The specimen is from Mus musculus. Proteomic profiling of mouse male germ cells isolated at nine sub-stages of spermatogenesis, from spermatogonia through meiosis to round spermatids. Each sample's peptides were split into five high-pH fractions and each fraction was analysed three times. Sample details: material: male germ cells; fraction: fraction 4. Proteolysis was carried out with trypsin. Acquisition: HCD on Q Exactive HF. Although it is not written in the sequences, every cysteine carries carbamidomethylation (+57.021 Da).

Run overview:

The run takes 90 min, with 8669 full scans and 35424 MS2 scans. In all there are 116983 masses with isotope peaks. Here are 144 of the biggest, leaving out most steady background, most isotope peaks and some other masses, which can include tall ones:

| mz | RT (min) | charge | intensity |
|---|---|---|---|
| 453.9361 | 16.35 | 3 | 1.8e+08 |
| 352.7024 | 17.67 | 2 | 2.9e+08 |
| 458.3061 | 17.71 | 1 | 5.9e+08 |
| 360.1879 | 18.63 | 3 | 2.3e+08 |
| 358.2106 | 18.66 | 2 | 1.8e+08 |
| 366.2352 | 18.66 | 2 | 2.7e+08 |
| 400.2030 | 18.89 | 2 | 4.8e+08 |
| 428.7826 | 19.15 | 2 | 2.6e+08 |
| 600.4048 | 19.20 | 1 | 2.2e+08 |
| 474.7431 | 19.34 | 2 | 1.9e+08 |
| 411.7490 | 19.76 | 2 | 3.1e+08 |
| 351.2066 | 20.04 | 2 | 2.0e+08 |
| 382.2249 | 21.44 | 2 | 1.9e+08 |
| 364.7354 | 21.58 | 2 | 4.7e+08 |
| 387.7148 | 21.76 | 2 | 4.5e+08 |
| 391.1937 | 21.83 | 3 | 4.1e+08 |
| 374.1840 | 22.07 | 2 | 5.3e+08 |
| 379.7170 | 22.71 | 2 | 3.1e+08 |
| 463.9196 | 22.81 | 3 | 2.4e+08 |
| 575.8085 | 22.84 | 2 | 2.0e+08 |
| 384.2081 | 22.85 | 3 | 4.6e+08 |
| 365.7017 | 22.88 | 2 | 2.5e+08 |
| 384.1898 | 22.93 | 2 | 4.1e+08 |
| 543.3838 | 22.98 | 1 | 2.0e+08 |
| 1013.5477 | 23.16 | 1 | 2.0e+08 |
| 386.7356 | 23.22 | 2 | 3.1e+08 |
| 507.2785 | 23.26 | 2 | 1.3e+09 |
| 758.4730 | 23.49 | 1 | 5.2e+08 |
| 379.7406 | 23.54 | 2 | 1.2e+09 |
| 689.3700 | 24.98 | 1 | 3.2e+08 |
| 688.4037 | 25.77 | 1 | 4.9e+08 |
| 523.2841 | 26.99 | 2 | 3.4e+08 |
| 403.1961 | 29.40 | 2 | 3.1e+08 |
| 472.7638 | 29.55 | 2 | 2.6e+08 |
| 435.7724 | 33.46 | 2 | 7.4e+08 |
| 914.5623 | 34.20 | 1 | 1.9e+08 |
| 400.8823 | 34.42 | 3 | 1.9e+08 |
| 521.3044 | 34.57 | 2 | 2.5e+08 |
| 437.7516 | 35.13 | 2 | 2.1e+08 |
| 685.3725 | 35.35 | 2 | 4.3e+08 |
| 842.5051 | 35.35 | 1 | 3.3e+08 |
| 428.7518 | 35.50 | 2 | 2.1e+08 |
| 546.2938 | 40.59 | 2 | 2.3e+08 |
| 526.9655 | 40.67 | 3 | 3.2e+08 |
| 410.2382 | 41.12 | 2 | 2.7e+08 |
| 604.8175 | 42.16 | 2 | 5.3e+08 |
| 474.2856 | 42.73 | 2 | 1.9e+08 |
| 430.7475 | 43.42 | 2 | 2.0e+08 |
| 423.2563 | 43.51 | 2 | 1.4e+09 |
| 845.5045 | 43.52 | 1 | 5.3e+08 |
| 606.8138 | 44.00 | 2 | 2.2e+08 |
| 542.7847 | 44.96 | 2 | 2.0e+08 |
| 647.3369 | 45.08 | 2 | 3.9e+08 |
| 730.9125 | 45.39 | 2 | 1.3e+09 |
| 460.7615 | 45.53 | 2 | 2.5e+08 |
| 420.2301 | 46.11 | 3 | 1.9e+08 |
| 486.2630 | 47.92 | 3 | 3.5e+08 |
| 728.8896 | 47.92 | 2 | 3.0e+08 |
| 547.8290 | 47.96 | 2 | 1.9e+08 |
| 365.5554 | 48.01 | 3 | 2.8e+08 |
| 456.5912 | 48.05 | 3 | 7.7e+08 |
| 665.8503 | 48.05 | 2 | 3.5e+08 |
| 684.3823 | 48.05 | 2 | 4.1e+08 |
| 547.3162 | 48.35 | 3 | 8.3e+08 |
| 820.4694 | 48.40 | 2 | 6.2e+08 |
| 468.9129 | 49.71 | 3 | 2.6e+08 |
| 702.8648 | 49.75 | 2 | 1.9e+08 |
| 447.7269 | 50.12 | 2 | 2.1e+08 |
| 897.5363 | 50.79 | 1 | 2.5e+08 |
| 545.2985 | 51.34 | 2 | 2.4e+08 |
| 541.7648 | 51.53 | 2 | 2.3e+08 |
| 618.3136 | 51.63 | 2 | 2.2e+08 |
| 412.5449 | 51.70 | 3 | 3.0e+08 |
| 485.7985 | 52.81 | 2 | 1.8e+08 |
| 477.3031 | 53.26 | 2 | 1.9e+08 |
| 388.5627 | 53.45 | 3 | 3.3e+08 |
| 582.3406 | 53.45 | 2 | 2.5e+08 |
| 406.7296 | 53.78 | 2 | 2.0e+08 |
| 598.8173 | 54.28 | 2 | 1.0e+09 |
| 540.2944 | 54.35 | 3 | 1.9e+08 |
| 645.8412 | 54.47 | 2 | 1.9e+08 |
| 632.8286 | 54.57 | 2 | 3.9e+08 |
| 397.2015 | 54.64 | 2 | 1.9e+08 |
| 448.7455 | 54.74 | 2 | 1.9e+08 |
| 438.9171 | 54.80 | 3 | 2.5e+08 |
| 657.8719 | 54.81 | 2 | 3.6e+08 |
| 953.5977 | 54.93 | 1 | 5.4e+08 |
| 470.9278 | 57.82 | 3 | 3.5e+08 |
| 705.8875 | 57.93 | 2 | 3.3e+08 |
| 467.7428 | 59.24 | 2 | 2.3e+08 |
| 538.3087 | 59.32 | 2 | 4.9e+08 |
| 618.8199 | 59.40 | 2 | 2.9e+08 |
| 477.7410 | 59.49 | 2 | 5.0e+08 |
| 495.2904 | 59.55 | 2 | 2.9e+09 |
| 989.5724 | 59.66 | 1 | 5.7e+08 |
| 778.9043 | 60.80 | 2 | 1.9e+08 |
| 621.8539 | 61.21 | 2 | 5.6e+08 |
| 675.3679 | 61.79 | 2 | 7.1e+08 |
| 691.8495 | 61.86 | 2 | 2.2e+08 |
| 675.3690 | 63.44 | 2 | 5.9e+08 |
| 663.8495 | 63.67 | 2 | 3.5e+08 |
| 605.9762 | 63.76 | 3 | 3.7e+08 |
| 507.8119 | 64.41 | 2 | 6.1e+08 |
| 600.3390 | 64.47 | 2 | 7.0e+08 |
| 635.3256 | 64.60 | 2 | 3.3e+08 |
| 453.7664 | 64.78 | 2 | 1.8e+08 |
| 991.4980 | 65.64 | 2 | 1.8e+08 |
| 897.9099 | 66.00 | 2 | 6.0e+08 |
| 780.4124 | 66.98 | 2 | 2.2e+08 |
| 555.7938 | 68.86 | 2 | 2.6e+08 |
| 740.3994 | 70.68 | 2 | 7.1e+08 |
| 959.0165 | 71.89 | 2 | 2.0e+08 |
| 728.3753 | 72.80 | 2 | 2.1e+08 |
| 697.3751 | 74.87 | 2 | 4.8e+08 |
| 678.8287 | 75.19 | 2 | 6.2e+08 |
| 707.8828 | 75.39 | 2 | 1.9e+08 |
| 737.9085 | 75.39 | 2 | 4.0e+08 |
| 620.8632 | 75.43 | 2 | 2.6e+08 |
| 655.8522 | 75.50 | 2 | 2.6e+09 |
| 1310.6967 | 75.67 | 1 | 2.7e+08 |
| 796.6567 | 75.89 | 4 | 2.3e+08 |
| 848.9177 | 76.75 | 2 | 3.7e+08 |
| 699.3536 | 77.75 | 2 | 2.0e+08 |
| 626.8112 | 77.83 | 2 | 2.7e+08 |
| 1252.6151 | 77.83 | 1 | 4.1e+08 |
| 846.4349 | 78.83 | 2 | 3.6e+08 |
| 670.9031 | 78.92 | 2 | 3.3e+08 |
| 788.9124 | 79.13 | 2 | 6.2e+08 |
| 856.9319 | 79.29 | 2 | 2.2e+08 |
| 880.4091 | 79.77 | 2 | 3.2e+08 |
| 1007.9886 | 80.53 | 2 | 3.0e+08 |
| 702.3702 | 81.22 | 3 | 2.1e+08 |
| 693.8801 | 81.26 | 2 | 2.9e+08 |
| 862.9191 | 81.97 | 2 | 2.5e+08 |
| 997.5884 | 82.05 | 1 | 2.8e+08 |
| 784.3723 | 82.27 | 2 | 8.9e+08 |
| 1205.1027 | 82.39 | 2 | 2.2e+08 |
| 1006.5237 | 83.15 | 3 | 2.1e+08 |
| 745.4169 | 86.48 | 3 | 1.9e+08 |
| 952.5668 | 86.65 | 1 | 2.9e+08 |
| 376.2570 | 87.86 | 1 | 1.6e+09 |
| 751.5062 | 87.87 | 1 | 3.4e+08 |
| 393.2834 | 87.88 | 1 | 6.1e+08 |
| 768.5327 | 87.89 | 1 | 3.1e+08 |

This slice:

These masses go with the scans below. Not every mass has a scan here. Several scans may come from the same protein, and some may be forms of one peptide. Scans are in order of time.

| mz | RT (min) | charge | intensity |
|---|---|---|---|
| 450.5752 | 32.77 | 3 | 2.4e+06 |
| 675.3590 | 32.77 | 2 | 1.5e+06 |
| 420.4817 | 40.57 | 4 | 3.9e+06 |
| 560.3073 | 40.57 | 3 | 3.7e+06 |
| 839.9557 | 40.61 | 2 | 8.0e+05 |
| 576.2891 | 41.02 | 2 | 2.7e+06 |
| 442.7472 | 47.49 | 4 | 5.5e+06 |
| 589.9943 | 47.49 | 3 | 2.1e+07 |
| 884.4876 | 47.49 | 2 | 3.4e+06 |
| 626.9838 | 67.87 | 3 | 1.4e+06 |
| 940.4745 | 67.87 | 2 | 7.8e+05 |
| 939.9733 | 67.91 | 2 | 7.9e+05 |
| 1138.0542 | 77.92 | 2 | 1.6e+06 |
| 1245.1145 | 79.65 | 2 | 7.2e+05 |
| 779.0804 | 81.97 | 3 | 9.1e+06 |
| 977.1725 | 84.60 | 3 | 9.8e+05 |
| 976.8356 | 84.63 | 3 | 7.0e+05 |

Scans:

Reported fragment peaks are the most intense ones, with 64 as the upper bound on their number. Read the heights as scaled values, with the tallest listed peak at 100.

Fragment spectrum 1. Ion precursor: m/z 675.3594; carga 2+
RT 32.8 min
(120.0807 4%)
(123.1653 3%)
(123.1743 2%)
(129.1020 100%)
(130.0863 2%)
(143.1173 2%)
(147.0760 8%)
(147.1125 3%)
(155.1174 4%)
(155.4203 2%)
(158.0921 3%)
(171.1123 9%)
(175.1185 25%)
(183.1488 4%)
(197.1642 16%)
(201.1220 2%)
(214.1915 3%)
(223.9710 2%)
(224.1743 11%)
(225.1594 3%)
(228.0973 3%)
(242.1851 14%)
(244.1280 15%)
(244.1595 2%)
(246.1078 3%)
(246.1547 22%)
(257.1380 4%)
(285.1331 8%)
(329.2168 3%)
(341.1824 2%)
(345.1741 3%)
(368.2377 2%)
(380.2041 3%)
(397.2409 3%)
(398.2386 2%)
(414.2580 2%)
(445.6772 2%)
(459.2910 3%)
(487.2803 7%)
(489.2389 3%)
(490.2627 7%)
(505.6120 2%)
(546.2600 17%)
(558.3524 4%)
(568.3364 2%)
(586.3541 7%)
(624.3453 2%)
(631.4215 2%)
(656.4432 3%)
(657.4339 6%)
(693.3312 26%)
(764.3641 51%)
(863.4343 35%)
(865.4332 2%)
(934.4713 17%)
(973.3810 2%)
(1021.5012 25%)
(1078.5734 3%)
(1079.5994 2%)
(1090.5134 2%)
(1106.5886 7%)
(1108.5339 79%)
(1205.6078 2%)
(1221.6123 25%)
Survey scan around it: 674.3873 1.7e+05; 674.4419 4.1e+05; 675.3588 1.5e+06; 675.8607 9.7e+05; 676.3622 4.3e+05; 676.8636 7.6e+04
Explained peaks:
- y1+, 175.1185
- y2+, 246.1547
- y5+, 489.2389
- y6+, 546.2600
- y7+, 693.3312
- y8+, 764.3641
- y9+, 863.4343
- y10+, 934.4713
- y11+, 1021.5012
- y12+, 1108.5339
- y13+, 1221.6123
- b2+, 242.1851
- b3+, 329.2168
- b5+, 487.2803
- b6+, 586.3541
- y1-NH3+, 158.0921
- y12-H2O+, 1090.5134
- b2-H2O+, 224.1743
- b2-NH3+, 225.1594
- b4-H2O+, 398.2386
- a2+, 214.1915
- a5+, 459.2910
- internal AV-CO, 143.1173
- internal AV, 171.1123
- internal LS, 201.1220
- internal SSA-H2O, 228.0973
- internal SSA, 246.1078
- internal SSAV, 345.1741
- imm. F, 120.0807
Best candidate: KLSSAVAFGGGEAR
Certainty: 99%
From: Nibrin (Nbn, Q9R207)

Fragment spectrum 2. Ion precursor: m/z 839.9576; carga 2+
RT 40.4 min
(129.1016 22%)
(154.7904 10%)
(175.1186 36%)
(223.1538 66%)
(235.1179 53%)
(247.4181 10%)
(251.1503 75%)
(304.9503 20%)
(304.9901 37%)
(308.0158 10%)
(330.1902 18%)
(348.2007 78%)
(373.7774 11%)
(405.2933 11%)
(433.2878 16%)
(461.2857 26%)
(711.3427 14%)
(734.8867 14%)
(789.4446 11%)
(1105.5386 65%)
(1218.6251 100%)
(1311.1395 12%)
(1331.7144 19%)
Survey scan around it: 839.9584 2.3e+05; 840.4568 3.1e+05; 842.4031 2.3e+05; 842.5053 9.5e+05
Explained peaks:
- y1+, 175.1186
- y7+, 789.4446
- y11+, 1105.5386
- y12+, 1218.6251
- y13+, 1331.7144
- y14++, 734.8867
- b3+, 348.2007
- b4+, 461.2857
- b3-H2O+, 330.1902
- a4+, 433.2878
- internal HI-CO, 223.1538
- internal PH, 235.1179
- internal HI, 251.1503
Best candidate: LPHIIGGSDLVGHHAR
Certainty: 90%
From: Nibrin (Nbn, Q9R207)

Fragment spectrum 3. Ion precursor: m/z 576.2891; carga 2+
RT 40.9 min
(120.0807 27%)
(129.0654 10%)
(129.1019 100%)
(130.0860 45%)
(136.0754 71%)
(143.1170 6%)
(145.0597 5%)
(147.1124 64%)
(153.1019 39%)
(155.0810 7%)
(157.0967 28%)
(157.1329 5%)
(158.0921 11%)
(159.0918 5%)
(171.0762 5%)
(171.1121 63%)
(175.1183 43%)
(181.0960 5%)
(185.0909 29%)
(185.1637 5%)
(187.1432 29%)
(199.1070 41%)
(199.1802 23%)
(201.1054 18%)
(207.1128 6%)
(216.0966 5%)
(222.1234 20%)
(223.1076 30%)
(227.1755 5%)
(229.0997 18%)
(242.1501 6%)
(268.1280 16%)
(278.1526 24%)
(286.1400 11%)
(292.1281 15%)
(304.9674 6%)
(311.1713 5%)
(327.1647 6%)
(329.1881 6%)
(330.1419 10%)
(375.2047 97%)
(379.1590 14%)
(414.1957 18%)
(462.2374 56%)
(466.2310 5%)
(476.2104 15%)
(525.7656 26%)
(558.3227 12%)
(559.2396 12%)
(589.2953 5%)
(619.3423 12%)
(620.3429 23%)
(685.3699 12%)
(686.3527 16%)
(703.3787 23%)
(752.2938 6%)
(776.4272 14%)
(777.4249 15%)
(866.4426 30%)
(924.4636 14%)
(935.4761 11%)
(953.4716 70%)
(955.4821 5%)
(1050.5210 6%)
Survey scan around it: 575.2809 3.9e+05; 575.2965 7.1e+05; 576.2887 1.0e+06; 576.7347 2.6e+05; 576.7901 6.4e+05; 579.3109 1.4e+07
Explained peaks:
- y1+, 147.1124
- y2+, 278.1526
- y3+, 375.2047
- y4+, 462.2374
- y6+, 703.3787
- y7+, 866.4426
- y8+, 953.4716
- y9+, 1050.5210
- y9++, 525.7656
- b2+, 199.1070
- b3+, 286.1400
- y1-H2O+, 129.1019
- y1-NH3+, 130.0860
- y6-H2O+, 685.3699
- y6-NH3+, 686.3527
- b2-H2O+, 181.0960
- b3-H2O+, 268.1280
- a2+, 171.1121
- internal PS-CO, 157.0967
- internal PS, 185.0909
- internal PM-CO, 201.1054
- internal PM, 229.0997
- internal QL, 242.1501
- internal YQ, 292.1281
- internal SYQ, 379.1590
- internal PSYQ, 476.2104
- internal PSYQL, 589.2953
- imm. Y, 136.0754
Best candidate: TPSYQLSPMK
Certainty: 99%
From: Nibrin (Nbn, Q9R207)

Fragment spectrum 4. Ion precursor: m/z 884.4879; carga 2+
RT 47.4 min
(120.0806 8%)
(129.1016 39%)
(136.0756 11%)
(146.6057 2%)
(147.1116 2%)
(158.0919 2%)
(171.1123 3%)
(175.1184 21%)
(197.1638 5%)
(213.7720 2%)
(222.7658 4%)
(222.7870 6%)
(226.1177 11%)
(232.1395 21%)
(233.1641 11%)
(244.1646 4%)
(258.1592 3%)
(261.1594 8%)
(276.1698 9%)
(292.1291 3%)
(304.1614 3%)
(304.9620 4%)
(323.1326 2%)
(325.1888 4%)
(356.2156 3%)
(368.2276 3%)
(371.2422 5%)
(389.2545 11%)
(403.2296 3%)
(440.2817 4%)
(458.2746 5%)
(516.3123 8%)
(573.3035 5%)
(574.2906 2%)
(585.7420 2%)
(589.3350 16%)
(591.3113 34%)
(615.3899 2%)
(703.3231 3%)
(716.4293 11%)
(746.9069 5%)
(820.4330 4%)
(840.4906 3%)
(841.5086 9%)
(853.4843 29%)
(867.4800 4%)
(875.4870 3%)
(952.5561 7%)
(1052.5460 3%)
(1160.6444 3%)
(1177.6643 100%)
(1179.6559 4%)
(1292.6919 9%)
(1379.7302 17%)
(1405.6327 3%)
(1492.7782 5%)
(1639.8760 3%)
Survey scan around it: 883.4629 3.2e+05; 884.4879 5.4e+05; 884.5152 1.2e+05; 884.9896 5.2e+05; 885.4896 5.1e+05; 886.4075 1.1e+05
Explained peaks:
- y1+, 175.1184
- y2+, 304.1614
- y3+, 403.2296
- y4+, 516.3123
- y6+, 716.4293
- y7+, 853.4843
- y8+, 952.5561
- y10+, 1177.6643
- y10++, 589.3350
- y11+, 1292.6919
- y12+, 1379.7302
- y13++, 746.9069
- y14+, 1639.8760
- y14++, 820.4330
- b2+, 276.1698
- b3+, 389.2545
- b5+, 591.3113
- b9+, 1052.5460
- y1-NH3+, 158.0919
- y10-NH3+, 1160.6444
- b2-H2O+, 258.1592
- b3-H2O+, 371.2422
- b4-H2O+, 458.2746
- b5-H2O+, 573.3035
- b5-NH3+, 574.2906
- prec-H2O++, 875.4870
- internal PQ, 226.1177
- internal FL-CO, 233.1641
- internal FL, 261.1594
- internal PQV, 325.1888
- imm. F, 120.0806
Best candidate: KFLSDPQVHTVLVER
Certainty: 99%
From: Cytoplasmic dynein 1 heavy chain 1 (Dync1h1, Q9JHU4)

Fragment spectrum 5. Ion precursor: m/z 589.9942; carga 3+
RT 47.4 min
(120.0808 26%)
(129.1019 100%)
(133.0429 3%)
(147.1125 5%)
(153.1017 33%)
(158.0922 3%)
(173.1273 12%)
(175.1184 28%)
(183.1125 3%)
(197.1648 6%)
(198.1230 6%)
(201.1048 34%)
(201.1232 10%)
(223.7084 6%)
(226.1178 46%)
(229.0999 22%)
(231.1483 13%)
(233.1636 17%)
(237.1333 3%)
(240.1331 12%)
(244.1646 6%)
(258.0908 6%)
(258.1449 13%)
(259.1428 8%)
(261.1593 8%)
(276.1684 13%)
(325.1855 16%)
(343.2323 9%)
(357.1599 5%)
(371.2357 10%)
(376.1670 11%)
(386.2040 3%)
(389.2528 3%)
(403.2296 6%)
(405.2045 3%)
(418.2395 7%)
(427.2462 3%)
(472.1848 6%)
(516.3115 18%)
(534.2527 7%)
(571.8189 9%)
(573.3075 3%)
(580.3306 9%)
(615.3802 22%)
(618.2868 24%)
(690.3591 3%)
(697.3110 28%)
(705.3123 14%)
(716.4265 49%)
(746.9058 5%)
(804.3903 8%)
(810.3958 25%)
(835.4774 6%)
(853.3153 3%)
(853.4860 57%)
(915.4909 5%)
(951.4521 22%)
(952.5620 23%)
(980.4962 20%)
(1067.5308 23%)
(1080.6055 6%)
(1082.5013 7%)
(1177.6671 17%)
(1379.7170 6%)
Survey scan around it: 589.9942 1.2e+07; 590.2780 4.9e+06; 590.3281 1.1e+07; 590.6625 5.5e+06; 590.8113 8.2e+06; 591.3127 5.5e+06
The same neutral mass as scan 4, at another charge and at about the same time. The peaks in common include scan 4's y3+, y4+, y6+, y7+, y8+, y10+, y12+ and y13++.
Explained peaks:
- y1+, 175.1184
- y3+, 403.2296
- y4+, 516.3115
- y5+, 615.3802
- y6+, 716.4265
- y7+, 853.4860
- y7++, 427.2462
- y8+, 952.5620
- y9+, 1080.6055
- y10+, 1177.6671
- y12+, 1379.7170
- y12++, 690.3591
- y13++, 746.9058
- b2+, 276.1684
- b3+, 389.2528
- b8+, 915.4909
- y1-NH3+, 158.0922
- y3-NH3+, 386.2040
- y7-H2O+, 835.4774
- y7-H2O++, 418.2395
- y10-H2O++, 580.3306
- b2-NH3+, 259.1428
- b5-H2O+, 573.3075
- internal PQV, 325.1855
- imm. F, 120.0808
Best candidate: KFLSDPQVHTVLVER
Certainty: 99%
From: Cytoplasmic dynein 1 heavy chain 1 (Dync1h1, Q9JHU4)
Probably mixed in: ISGLIYEETR (2+), giving b2+ 201.1232, b3+ 258.1449, y3+ 405.2045, y4+ 534.2527, y5+ 697.3110, y6+ 810.3958, y8+ 980.4962, y9+ 1067.5308

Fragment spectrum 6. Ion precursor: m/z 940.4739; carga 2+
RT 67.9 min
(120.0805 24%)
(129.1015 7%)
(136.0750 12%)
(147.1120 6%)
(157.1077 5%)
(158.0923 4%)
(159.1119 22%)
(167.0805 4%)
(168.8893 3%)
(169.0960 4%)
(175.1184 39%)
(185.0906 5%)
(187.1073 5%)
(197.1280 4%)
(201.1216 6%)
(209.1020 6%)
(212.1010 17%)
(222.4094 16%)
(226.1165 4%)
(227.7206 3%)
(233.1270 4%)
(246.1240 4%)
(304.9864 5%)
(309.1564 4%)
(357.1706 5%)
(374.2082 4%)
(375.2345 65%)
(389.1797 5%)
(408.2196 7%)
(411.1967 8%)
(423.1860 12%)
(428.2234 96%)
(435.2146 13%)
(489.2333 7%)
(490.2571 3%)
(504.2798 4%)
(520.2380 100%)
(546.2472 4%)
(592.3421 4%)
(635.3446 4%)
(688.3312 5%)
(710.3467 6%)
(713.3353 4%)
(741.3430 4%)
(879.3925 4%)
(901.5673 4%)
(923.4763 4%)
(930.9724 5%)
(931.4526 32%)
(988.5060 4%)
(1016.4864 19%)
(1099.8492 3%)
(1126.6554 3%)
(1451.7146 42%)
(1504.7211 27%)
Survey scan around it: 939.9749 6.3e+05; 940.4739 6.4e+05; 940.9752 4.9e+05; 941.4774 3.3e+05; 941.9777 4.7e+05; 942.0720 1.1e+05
Explained peaks:
- y1+, 175.1184
- y3+, 375.2345
- y4+, 490.2571
- y14+, 1451.7146
- b4+, 428.2234
- b11+, 1016.4864
- b15+, 1504.7211
- y1-H2O+, 157.1077
- y1-NH3+, 158.0923
- b4-NH3+, 411.1967
- prec-H2O++, 930.9724
- prec-NH3++, 931.4526
- internal SL, 201.1216
- internal QP, 226.1165
- internal PYL, 374.2082
- internal QPY, 389.1797
- internal PYLD, 489.2333
- imm. F, 120.0805
- imm. Y, 136.0750
Best candidate: RVGDGAGGAFQPYLDSLR with an M+1 precursor
Certainty: 90%
From: Signal recognition particle receptor subunit beta (Srprb, P47758)

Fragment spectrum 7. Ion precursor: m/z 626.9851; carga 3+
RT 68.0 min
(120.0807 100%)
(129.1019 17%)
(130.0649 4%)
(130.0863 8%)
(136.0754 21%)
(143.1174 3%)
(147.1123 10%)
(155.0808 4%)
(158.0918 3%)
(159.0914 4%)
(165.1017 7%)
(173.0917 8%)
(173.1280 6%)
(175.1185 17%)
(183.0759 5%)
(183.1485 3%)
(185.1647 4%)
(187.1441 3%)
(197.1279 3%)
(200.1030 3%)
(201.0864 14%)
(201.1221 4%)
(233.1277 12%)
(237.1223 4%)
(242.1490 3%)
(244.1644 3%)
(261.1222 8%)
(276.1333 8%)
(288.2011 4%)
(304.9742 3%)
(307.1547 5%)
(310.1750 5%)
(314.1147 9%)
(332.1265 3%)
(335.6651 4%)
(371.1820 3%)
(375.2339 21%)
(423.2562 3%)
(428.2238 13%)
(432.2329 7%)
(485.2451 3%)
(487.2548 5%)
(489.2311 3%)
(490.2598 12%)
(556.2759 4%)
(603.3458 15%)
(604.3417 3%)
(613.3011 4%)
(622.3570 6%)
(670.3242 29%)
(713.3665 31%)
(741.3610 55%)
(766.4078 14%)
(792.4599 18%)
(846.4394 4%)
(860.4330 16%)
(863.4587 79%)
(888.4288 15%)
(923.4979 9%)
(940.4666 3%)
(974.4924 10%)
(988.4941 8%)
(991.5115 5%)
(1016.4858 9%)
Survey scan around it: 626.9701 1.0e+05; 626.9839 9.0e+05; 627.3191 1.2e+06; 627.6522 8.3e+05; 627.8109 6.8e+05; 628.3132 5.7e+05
Explained peaks:
- y1+, 175.1185
- y2+, 288.2011
- y3+, 375.2339
- y4+, 490.2598
- y5+, 603.3458
- y6+, 766.4078
- y7+, 863.4587
- y7++, 432.2329
- y8+, 991.5115
- b4+, 428.2238
- b5+, 485.2451
- b6+, 556.2759
- b7+, 613.3011
- b7++, 307.1547
- b8+, 670.3242
- b8++, 335.6651
- b9+, 741.3610
- b9++, 371.1820
- b10+, 888.4288
- b11+, 1016.4858
- y1-NH3+, 158.0918
- y4-NH3++, 237.1223
- y7-NH3+, 846.4394
- y8-NH3+, 974.4924
- y8-H2O++, 487.2548
- b2-NH3++, 120.0807
- a9+, 713.3665
- a10+, 860.4330
- a11+, 988.4941
- internal SL-CO, 173.1280
- internal SL, 201.1221
- internal PY-CO, 233.1277
- internal PY, 261.1222
- internal FQ, 276.1333
- internal PYLD, 489.2311
- imm. Y, 136.0754
Best candidate: RVGDGAGGAFQPYLDSLR
Certainty: 99%
From: Signal recognition particle receptor subunit beta (Srprb, P47758)
Probably mixed in: EAMMGLAQLYK (2+), giving y1+ 147.1123, b2+ 201.0864, y2+ 310.1750, b3+ 332.1265, y3+ 423.2562, y5+ 622.3570, y7+ 792.4599, y8+ 923.4979

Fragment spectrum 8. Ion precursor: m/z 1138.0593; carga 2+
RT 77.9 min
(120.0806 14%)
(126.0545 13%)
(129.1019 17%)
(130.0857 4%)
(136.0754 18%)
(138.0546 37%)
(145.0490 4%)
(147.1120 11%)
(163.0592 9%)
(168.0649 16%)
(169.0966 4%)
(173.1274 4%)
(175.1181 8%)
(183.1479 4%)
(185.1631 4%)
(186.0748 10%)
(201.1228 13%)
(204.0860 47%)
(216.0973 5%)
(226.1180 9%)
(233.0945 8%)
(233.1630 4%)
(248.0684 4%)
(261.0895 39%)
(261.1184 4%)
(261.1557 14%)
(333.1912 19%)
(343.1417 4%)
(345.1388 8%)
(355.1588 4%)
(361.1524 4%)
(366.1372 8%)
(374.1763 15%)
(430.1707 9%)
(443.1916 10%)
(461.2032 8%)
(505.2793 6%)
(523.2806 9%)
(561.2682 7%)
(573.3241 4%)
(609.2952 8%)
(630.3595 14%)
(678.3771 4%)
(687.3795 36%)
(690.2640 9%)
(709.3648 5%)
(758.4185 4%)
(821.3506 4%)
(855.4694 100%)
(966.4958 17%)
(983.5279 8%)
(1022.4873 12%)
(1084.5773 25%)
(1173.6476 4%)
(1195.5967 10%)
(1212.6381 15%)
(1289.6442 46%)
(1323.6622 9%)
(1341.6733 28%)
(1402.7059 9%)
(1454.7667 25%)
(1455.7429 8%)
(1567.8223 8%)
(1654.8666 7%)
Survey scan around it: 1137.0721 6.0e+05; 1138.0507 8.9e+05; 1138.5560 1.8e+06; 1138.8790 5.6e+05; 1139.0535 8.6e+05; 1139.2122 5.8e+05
Explained peaks:
- y1+, 147.1120
- y2+, 333.1912
- y5+, 630.3595
- y6+, 687.3795
- y7+, 758.4185
- y8+, 855.4694
- y9+, 983.5279
- y10+, 1084.5773
- y11+, 1212.6381
- y12+, 1341.6733
- y13+, 1454.7667
- y15+, 1654.8666
- b2+, 261.0895
- b3+, 374.1763
- b4+, 461.2032
- b7+, 821.3506
- y1-H2O+, 129.1019
- y1-NH3+, 130.0857
- y9-NH3+, 966.4958
- y11-NH3+, 1195.5967
- y12-H2O+, 1323.6622
- b4-H2O+, 443.1916
- b6-H2O+, 690.2640
- a2+, 233.0945
- internal PA, 169.0966
- internal LS-CO, 173.1274
- internal LS, 201.1228
- internal QP, 226.1180
- internal SC, 248.0684
- internal LSC-H2O, 343.1417
- internal LSC, 361.1524
Best candidate: MELSCSLLEQTQPAGPSLWK
Certainty: 90%
From: Nibrin (Nbn, Q9R207)

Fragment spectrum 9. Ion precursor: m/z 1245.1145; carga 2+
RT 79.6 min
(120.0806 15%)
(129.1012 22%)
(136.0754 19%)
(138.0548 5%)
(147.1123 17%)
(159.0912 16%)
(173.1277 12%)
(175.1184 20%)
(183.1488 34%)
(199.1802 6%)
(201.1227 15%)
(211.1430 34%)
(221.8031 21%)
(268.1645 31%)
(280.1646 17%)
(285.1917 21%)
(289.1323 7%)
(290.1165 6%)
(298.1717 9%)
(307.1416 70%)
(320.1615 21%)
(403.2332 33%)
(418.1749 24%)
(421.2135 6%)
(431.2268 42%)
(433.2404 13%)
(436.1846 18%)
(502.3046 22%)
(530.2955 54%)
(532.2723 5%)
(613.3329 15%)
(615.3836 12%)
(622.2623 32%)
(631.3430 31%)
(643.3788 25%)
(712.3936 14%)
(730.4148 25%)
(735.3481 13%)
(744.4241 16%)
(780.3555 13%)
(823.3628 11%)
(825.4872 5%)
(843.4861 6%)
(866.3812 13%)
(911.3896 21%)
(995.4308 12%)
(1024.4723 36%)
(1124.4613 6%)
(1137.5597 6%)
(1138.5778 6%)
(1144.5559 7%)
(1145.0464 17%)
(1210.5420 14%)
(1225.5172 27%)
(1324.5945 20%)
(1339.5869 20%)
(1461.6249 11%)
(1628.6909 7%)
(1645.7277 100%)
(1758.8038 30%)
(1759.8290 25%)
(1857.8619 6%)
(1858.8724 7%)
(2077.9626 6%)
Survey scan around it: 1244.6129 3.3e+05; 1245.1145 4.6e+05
Explained peaks: none made
Best candidate: no reliable match

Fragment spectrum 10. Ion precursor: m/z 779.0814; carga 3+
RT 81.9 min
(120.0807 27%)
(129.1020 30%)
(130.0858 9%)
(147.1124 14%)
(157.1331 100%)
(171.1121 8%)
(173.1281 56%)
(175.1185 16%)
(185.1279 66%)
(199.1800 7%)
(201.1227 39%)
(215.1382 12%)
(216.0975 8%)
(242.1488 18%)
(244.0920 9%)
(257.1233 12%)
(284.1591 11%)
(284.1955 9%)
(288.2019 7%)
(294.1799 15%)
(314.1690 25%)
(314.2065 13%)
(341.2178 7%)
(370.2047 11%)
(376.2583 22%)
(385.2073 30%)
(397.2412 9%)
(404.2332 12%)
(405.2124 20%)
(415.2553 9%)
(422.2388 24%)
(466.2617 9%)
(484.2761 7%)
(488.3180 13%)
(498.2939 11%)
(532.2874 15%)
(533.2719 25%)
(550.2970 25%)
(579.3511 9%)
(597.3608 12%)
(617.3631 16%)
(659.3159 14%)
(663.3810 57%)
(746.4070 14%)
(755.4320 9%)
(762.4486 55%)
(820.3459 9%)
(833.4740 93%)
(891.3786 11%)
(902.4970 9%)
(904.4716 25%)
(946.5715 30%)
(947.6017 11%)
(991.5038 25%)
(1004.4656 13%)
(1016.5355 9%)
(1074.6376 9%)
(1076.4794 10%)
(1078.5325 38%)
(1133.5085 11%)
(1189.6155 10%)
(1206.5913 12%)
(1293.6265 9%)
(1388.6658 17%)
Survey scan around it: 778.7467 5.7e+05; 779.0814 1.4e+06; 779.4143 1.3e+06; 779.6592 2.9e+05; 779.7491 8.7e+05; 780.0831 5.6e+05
Explained peaks:
- y1+, 175.1185
- y2+, 288.2019
- y4+, 488.3180
- y5+, 617.3631
- y6+, 746.4070
- y8+, 904.4716
- y9+, 991.5038
- y10+, 1078.5325
- y11+, 1206.5913
- y12+, 1293.6265
- b2+, 201.1227
- b3+, 314.2065
- b4+, 415.2553
- b4-H2O+, 397.2412
- b5-H2O+, 484.2761
- b6-H2O+, 597.3608
- a2+, 173.1281
- internal LLN, 341.2178
Best candidate: SILTSLLLNSSQSSASEETVLR
Certainty: 99%
From: Transcription intermediary factor 1-alpha (Trim24, Q64127)
Probably mixed in: AIEALKEFNEDGALAVLQQFK (3+), giving y1+ 147.1124, b2+ 185.1279, y2+ 294.1799, b3+ 314.1690, b4+ 385.2073, y3+ 422.2388, b5+ 498.2939, y4+ 550.2970, y5+ 663.3810, b7+ 755.4320, y6+ 762.4486, b8+ 902.4970, y8+ 946.5715, b9+ 1016.5355, b13+ 1388.6658

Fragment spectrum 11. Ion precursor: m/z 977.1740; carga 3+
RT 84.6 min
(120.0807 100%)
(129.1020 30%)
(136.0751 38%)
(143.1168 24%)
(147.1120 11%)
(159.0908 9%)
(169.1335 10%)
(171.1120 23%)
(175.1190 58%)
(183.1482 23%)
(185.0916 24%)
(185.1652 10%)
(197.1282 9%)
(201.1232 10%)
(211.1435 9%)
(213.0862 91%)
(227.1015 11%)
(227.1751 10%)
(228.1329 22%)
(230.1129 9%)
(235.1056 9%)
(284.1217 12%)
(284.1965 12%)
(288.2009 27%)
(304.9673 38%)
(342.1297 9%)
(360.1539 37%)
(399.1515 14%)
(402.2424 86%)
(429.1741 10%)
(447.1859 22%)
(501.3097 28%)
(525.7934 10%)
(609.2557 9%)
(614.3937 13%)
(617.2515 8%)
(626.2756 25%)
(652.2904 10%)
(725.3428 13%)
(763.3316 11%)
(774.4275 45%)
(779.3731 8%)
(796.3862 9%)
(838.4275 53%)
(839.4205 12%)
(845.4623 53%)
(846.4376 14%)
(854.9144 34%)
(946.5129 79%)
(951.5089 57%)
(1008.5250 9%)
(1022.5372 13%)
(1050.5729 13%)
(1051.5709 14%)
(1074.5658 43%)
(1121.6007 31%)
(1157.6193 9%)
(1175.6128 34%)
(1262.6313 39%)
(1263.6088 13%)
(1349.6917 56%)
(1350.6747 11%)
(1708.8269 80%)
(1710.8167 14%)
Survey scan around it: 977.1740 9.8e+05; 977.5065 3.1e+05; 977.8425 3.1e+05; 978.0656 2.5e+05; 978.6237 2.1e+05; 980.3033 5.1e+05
Explained peaks:
- y1+, 175.1190
- y2+, 288.2009
- y3+, 402.2424
- y4+, 501.3097
- y5+, 614.3937
- y6+, 774.4275
- y7+, 845.4623
- y8+, 946.5129
- y9+, 1074.5658
- y10+, 1175.6128
- y11+, 1262.6313
- y12+, 1349.6917
- y15+, 1708.8269
- y15++, 854.9144
- b3+, 284.1217
- b4+, 399.1515
- b6+, 626.2756
- b7+, 725.3428
- b8+, 838.4275
- b9+, 951.5089
- b10+, 1050.5729
- b11+, 1121.6007
- y10-H2O+, 1157.6193
- b6-NH3+, 609.2557
- internal VA-CO, 143.1168
- internal VP-CO, 169.1335
- internal VA, 171.1120
- internal PD-CO, 185.0916
- internal VP, 197.1282
- internal PD, 213.0862
- internal PE, 227.1015
- internal LL, 227.1751
- internal QV, 228.1329
- internal TQ, 230.1129
- internal FS, 235.1056
- internal LVA, 284.1965
- internal PED, 342.1297
- internal PDF, 360.1539
- internal PDFS, 447.1859
- imm. F, 120.0807
- b10+ M+1, 1051.5709
Best candidate: GPEDQVVLLVAVPDFSSTQTACLVNLR with an M+1 precursor
Certainty: 99%
From: DNA polymerase delta subunit 2 (Pold2, O35654)

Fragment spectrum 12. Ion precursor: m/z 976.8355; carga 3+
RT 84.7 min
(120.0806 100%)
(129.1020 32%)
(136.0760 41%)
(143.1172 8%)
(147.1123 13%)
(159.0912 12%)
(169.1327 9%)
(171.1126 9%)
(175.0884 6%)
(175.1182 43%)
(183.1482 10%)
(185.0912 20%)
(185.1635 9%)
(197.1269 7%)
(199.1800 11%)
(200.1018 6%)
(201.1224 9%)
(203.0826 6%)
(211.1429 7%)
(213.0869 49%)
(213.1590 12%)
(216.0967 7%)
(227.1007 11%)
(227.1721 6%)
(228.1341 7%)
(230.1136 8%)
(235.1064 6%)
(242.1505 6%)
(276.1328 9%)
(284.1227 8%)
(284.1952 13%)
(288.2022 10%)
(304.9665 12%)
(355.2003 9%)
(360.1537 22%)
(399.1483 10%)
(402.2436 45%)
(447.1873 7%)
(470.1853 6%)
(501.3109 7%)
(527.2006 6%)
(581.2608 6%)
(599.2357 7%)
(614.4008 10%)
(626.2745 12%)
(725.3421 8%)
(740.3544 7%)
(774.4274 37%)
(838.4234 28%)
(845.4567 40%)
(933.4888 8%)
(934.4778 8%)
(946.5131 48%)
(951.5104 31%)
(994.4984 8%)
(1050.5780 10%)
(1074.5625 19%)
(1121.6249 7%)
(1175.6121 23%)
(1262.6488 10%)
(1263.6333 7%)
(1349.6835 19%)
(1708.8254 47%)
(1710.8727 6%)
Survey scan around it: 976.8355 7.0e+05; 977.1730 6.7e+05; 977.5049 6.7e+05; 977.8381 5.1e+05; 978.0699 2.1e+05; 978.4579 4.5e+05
Explained peaks:
- y1+, 175.1182
- y2+, 288.2022
- y3+, 402.2436
- y4+, 501.3109
- y5+, 614.4008
- y6+, 774.4274
- y7+, 845.4567
- y8+, 946.5131
- y9+, 1074.5625
- y10+, 1175.6121
- y11+, 1262.6488
- y12+, 1349.6835
- y15+, 1708.8254
- b3+, 284.1227
- b4+, 399.1483
- b5+, 527.2006
- b6+, 626.2745
- b7+, 725.3421
- b8+, 838.4234
- b9+, 951.5104
- b10+, 1050.5780
- b11+, 1121.6249
- y13-NH3++, 740.3544
- b9-H2O+, 933.4888
- b9-NH3+, 934.4778
- internal VA-CO, 143.1172
- internal VP-CO, 169.1327
- internal VA, 171.1126
- internal PD-CO, 185.0912
- internal VL-CO, 185.1635
- internal VP, 197.1269
- internal LL-CO, 199.1800
- internal PD, 213.0869
- internal VL, 213.1590
- internal PE, 227.1007
- internal LL, 227.1721
- internal QV, 228.1341
- internal TQ, 230.1136
- internal FS, 235.1064
- internal LVA, 284.1952
- internal PDF, 360.1537
- internal PDFS, 447.1873
- internal PEDQ, 470.1853
- imm. F, 120.0806
Best candidate: GPEDQVVLLVAVPDFSSTQTACLVNLR
Certainty: 99%
From: DNA polymerase delta subunit 2 (Pold2, O35654)

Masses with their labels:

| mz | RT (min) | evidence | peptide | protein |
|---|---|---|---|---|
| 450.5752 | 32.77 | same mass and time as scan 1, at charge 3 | KLSSAVAFGGGEAR | Nbn |
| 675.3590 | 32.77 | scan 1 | KLSSAVAFGGGEAR | Nbn |
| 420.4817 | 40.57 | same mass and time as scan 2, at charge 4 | LPHIIGGSDLVGHHAR | Nbn |
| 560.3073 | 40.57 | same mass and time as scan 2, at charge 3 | LPHIIGGSDLVGHHAR | Nbn |
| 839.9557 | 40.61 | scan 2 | LPHIIGGSDLVGHHAR | Nbn |
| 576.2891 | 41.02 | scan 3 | TPSYQLSPMK | Nbn |
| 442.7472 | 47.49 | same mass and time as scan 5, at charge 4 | KFLSDPQVHTVLVER | Dync1h1 |
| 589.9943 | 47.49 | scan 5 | KFLSDPQVHTVLVER | Dync1h1 |
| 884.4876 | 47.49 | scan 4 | KFLSDPQVHTVLVER | Dync1h1 |
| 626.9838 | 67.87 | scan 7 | RVGDGAGGAFQPYLDSLR | Srprb |
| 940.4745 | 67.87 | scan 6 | RVGDGAGGAFQPYLDSLR with an M+1 precursor | Srprb |
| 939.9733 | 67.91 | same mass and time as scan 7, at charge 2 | RVGDGAGGAFQPYLDSLR | Srprb |
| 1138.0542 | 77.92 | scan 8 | MELSCSLLEQTQPAGPSLWK | Nbn |
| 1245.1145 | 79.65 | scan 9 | unknown | - |
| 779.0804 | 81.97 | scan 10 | SILTSLLLNSSQSSASEETVLR | Trim24 |
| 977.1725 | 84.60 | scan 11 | GPEDQVVLLVAVPDFSSTQTACLVNLR with an M+1 precursor | Pold2 |
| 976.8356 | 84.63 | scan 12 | GPEDQVVLLVAVPDFSSTQTACLVNLR | Pold2 |

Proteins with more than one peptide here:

- Scans 1, 2, 3 and 8: 4 peptides of Nibrin (Nbn, Q9R207). These scans cover residues 237-250, 427-436, 483-502 and 697-712 of its 751 residues.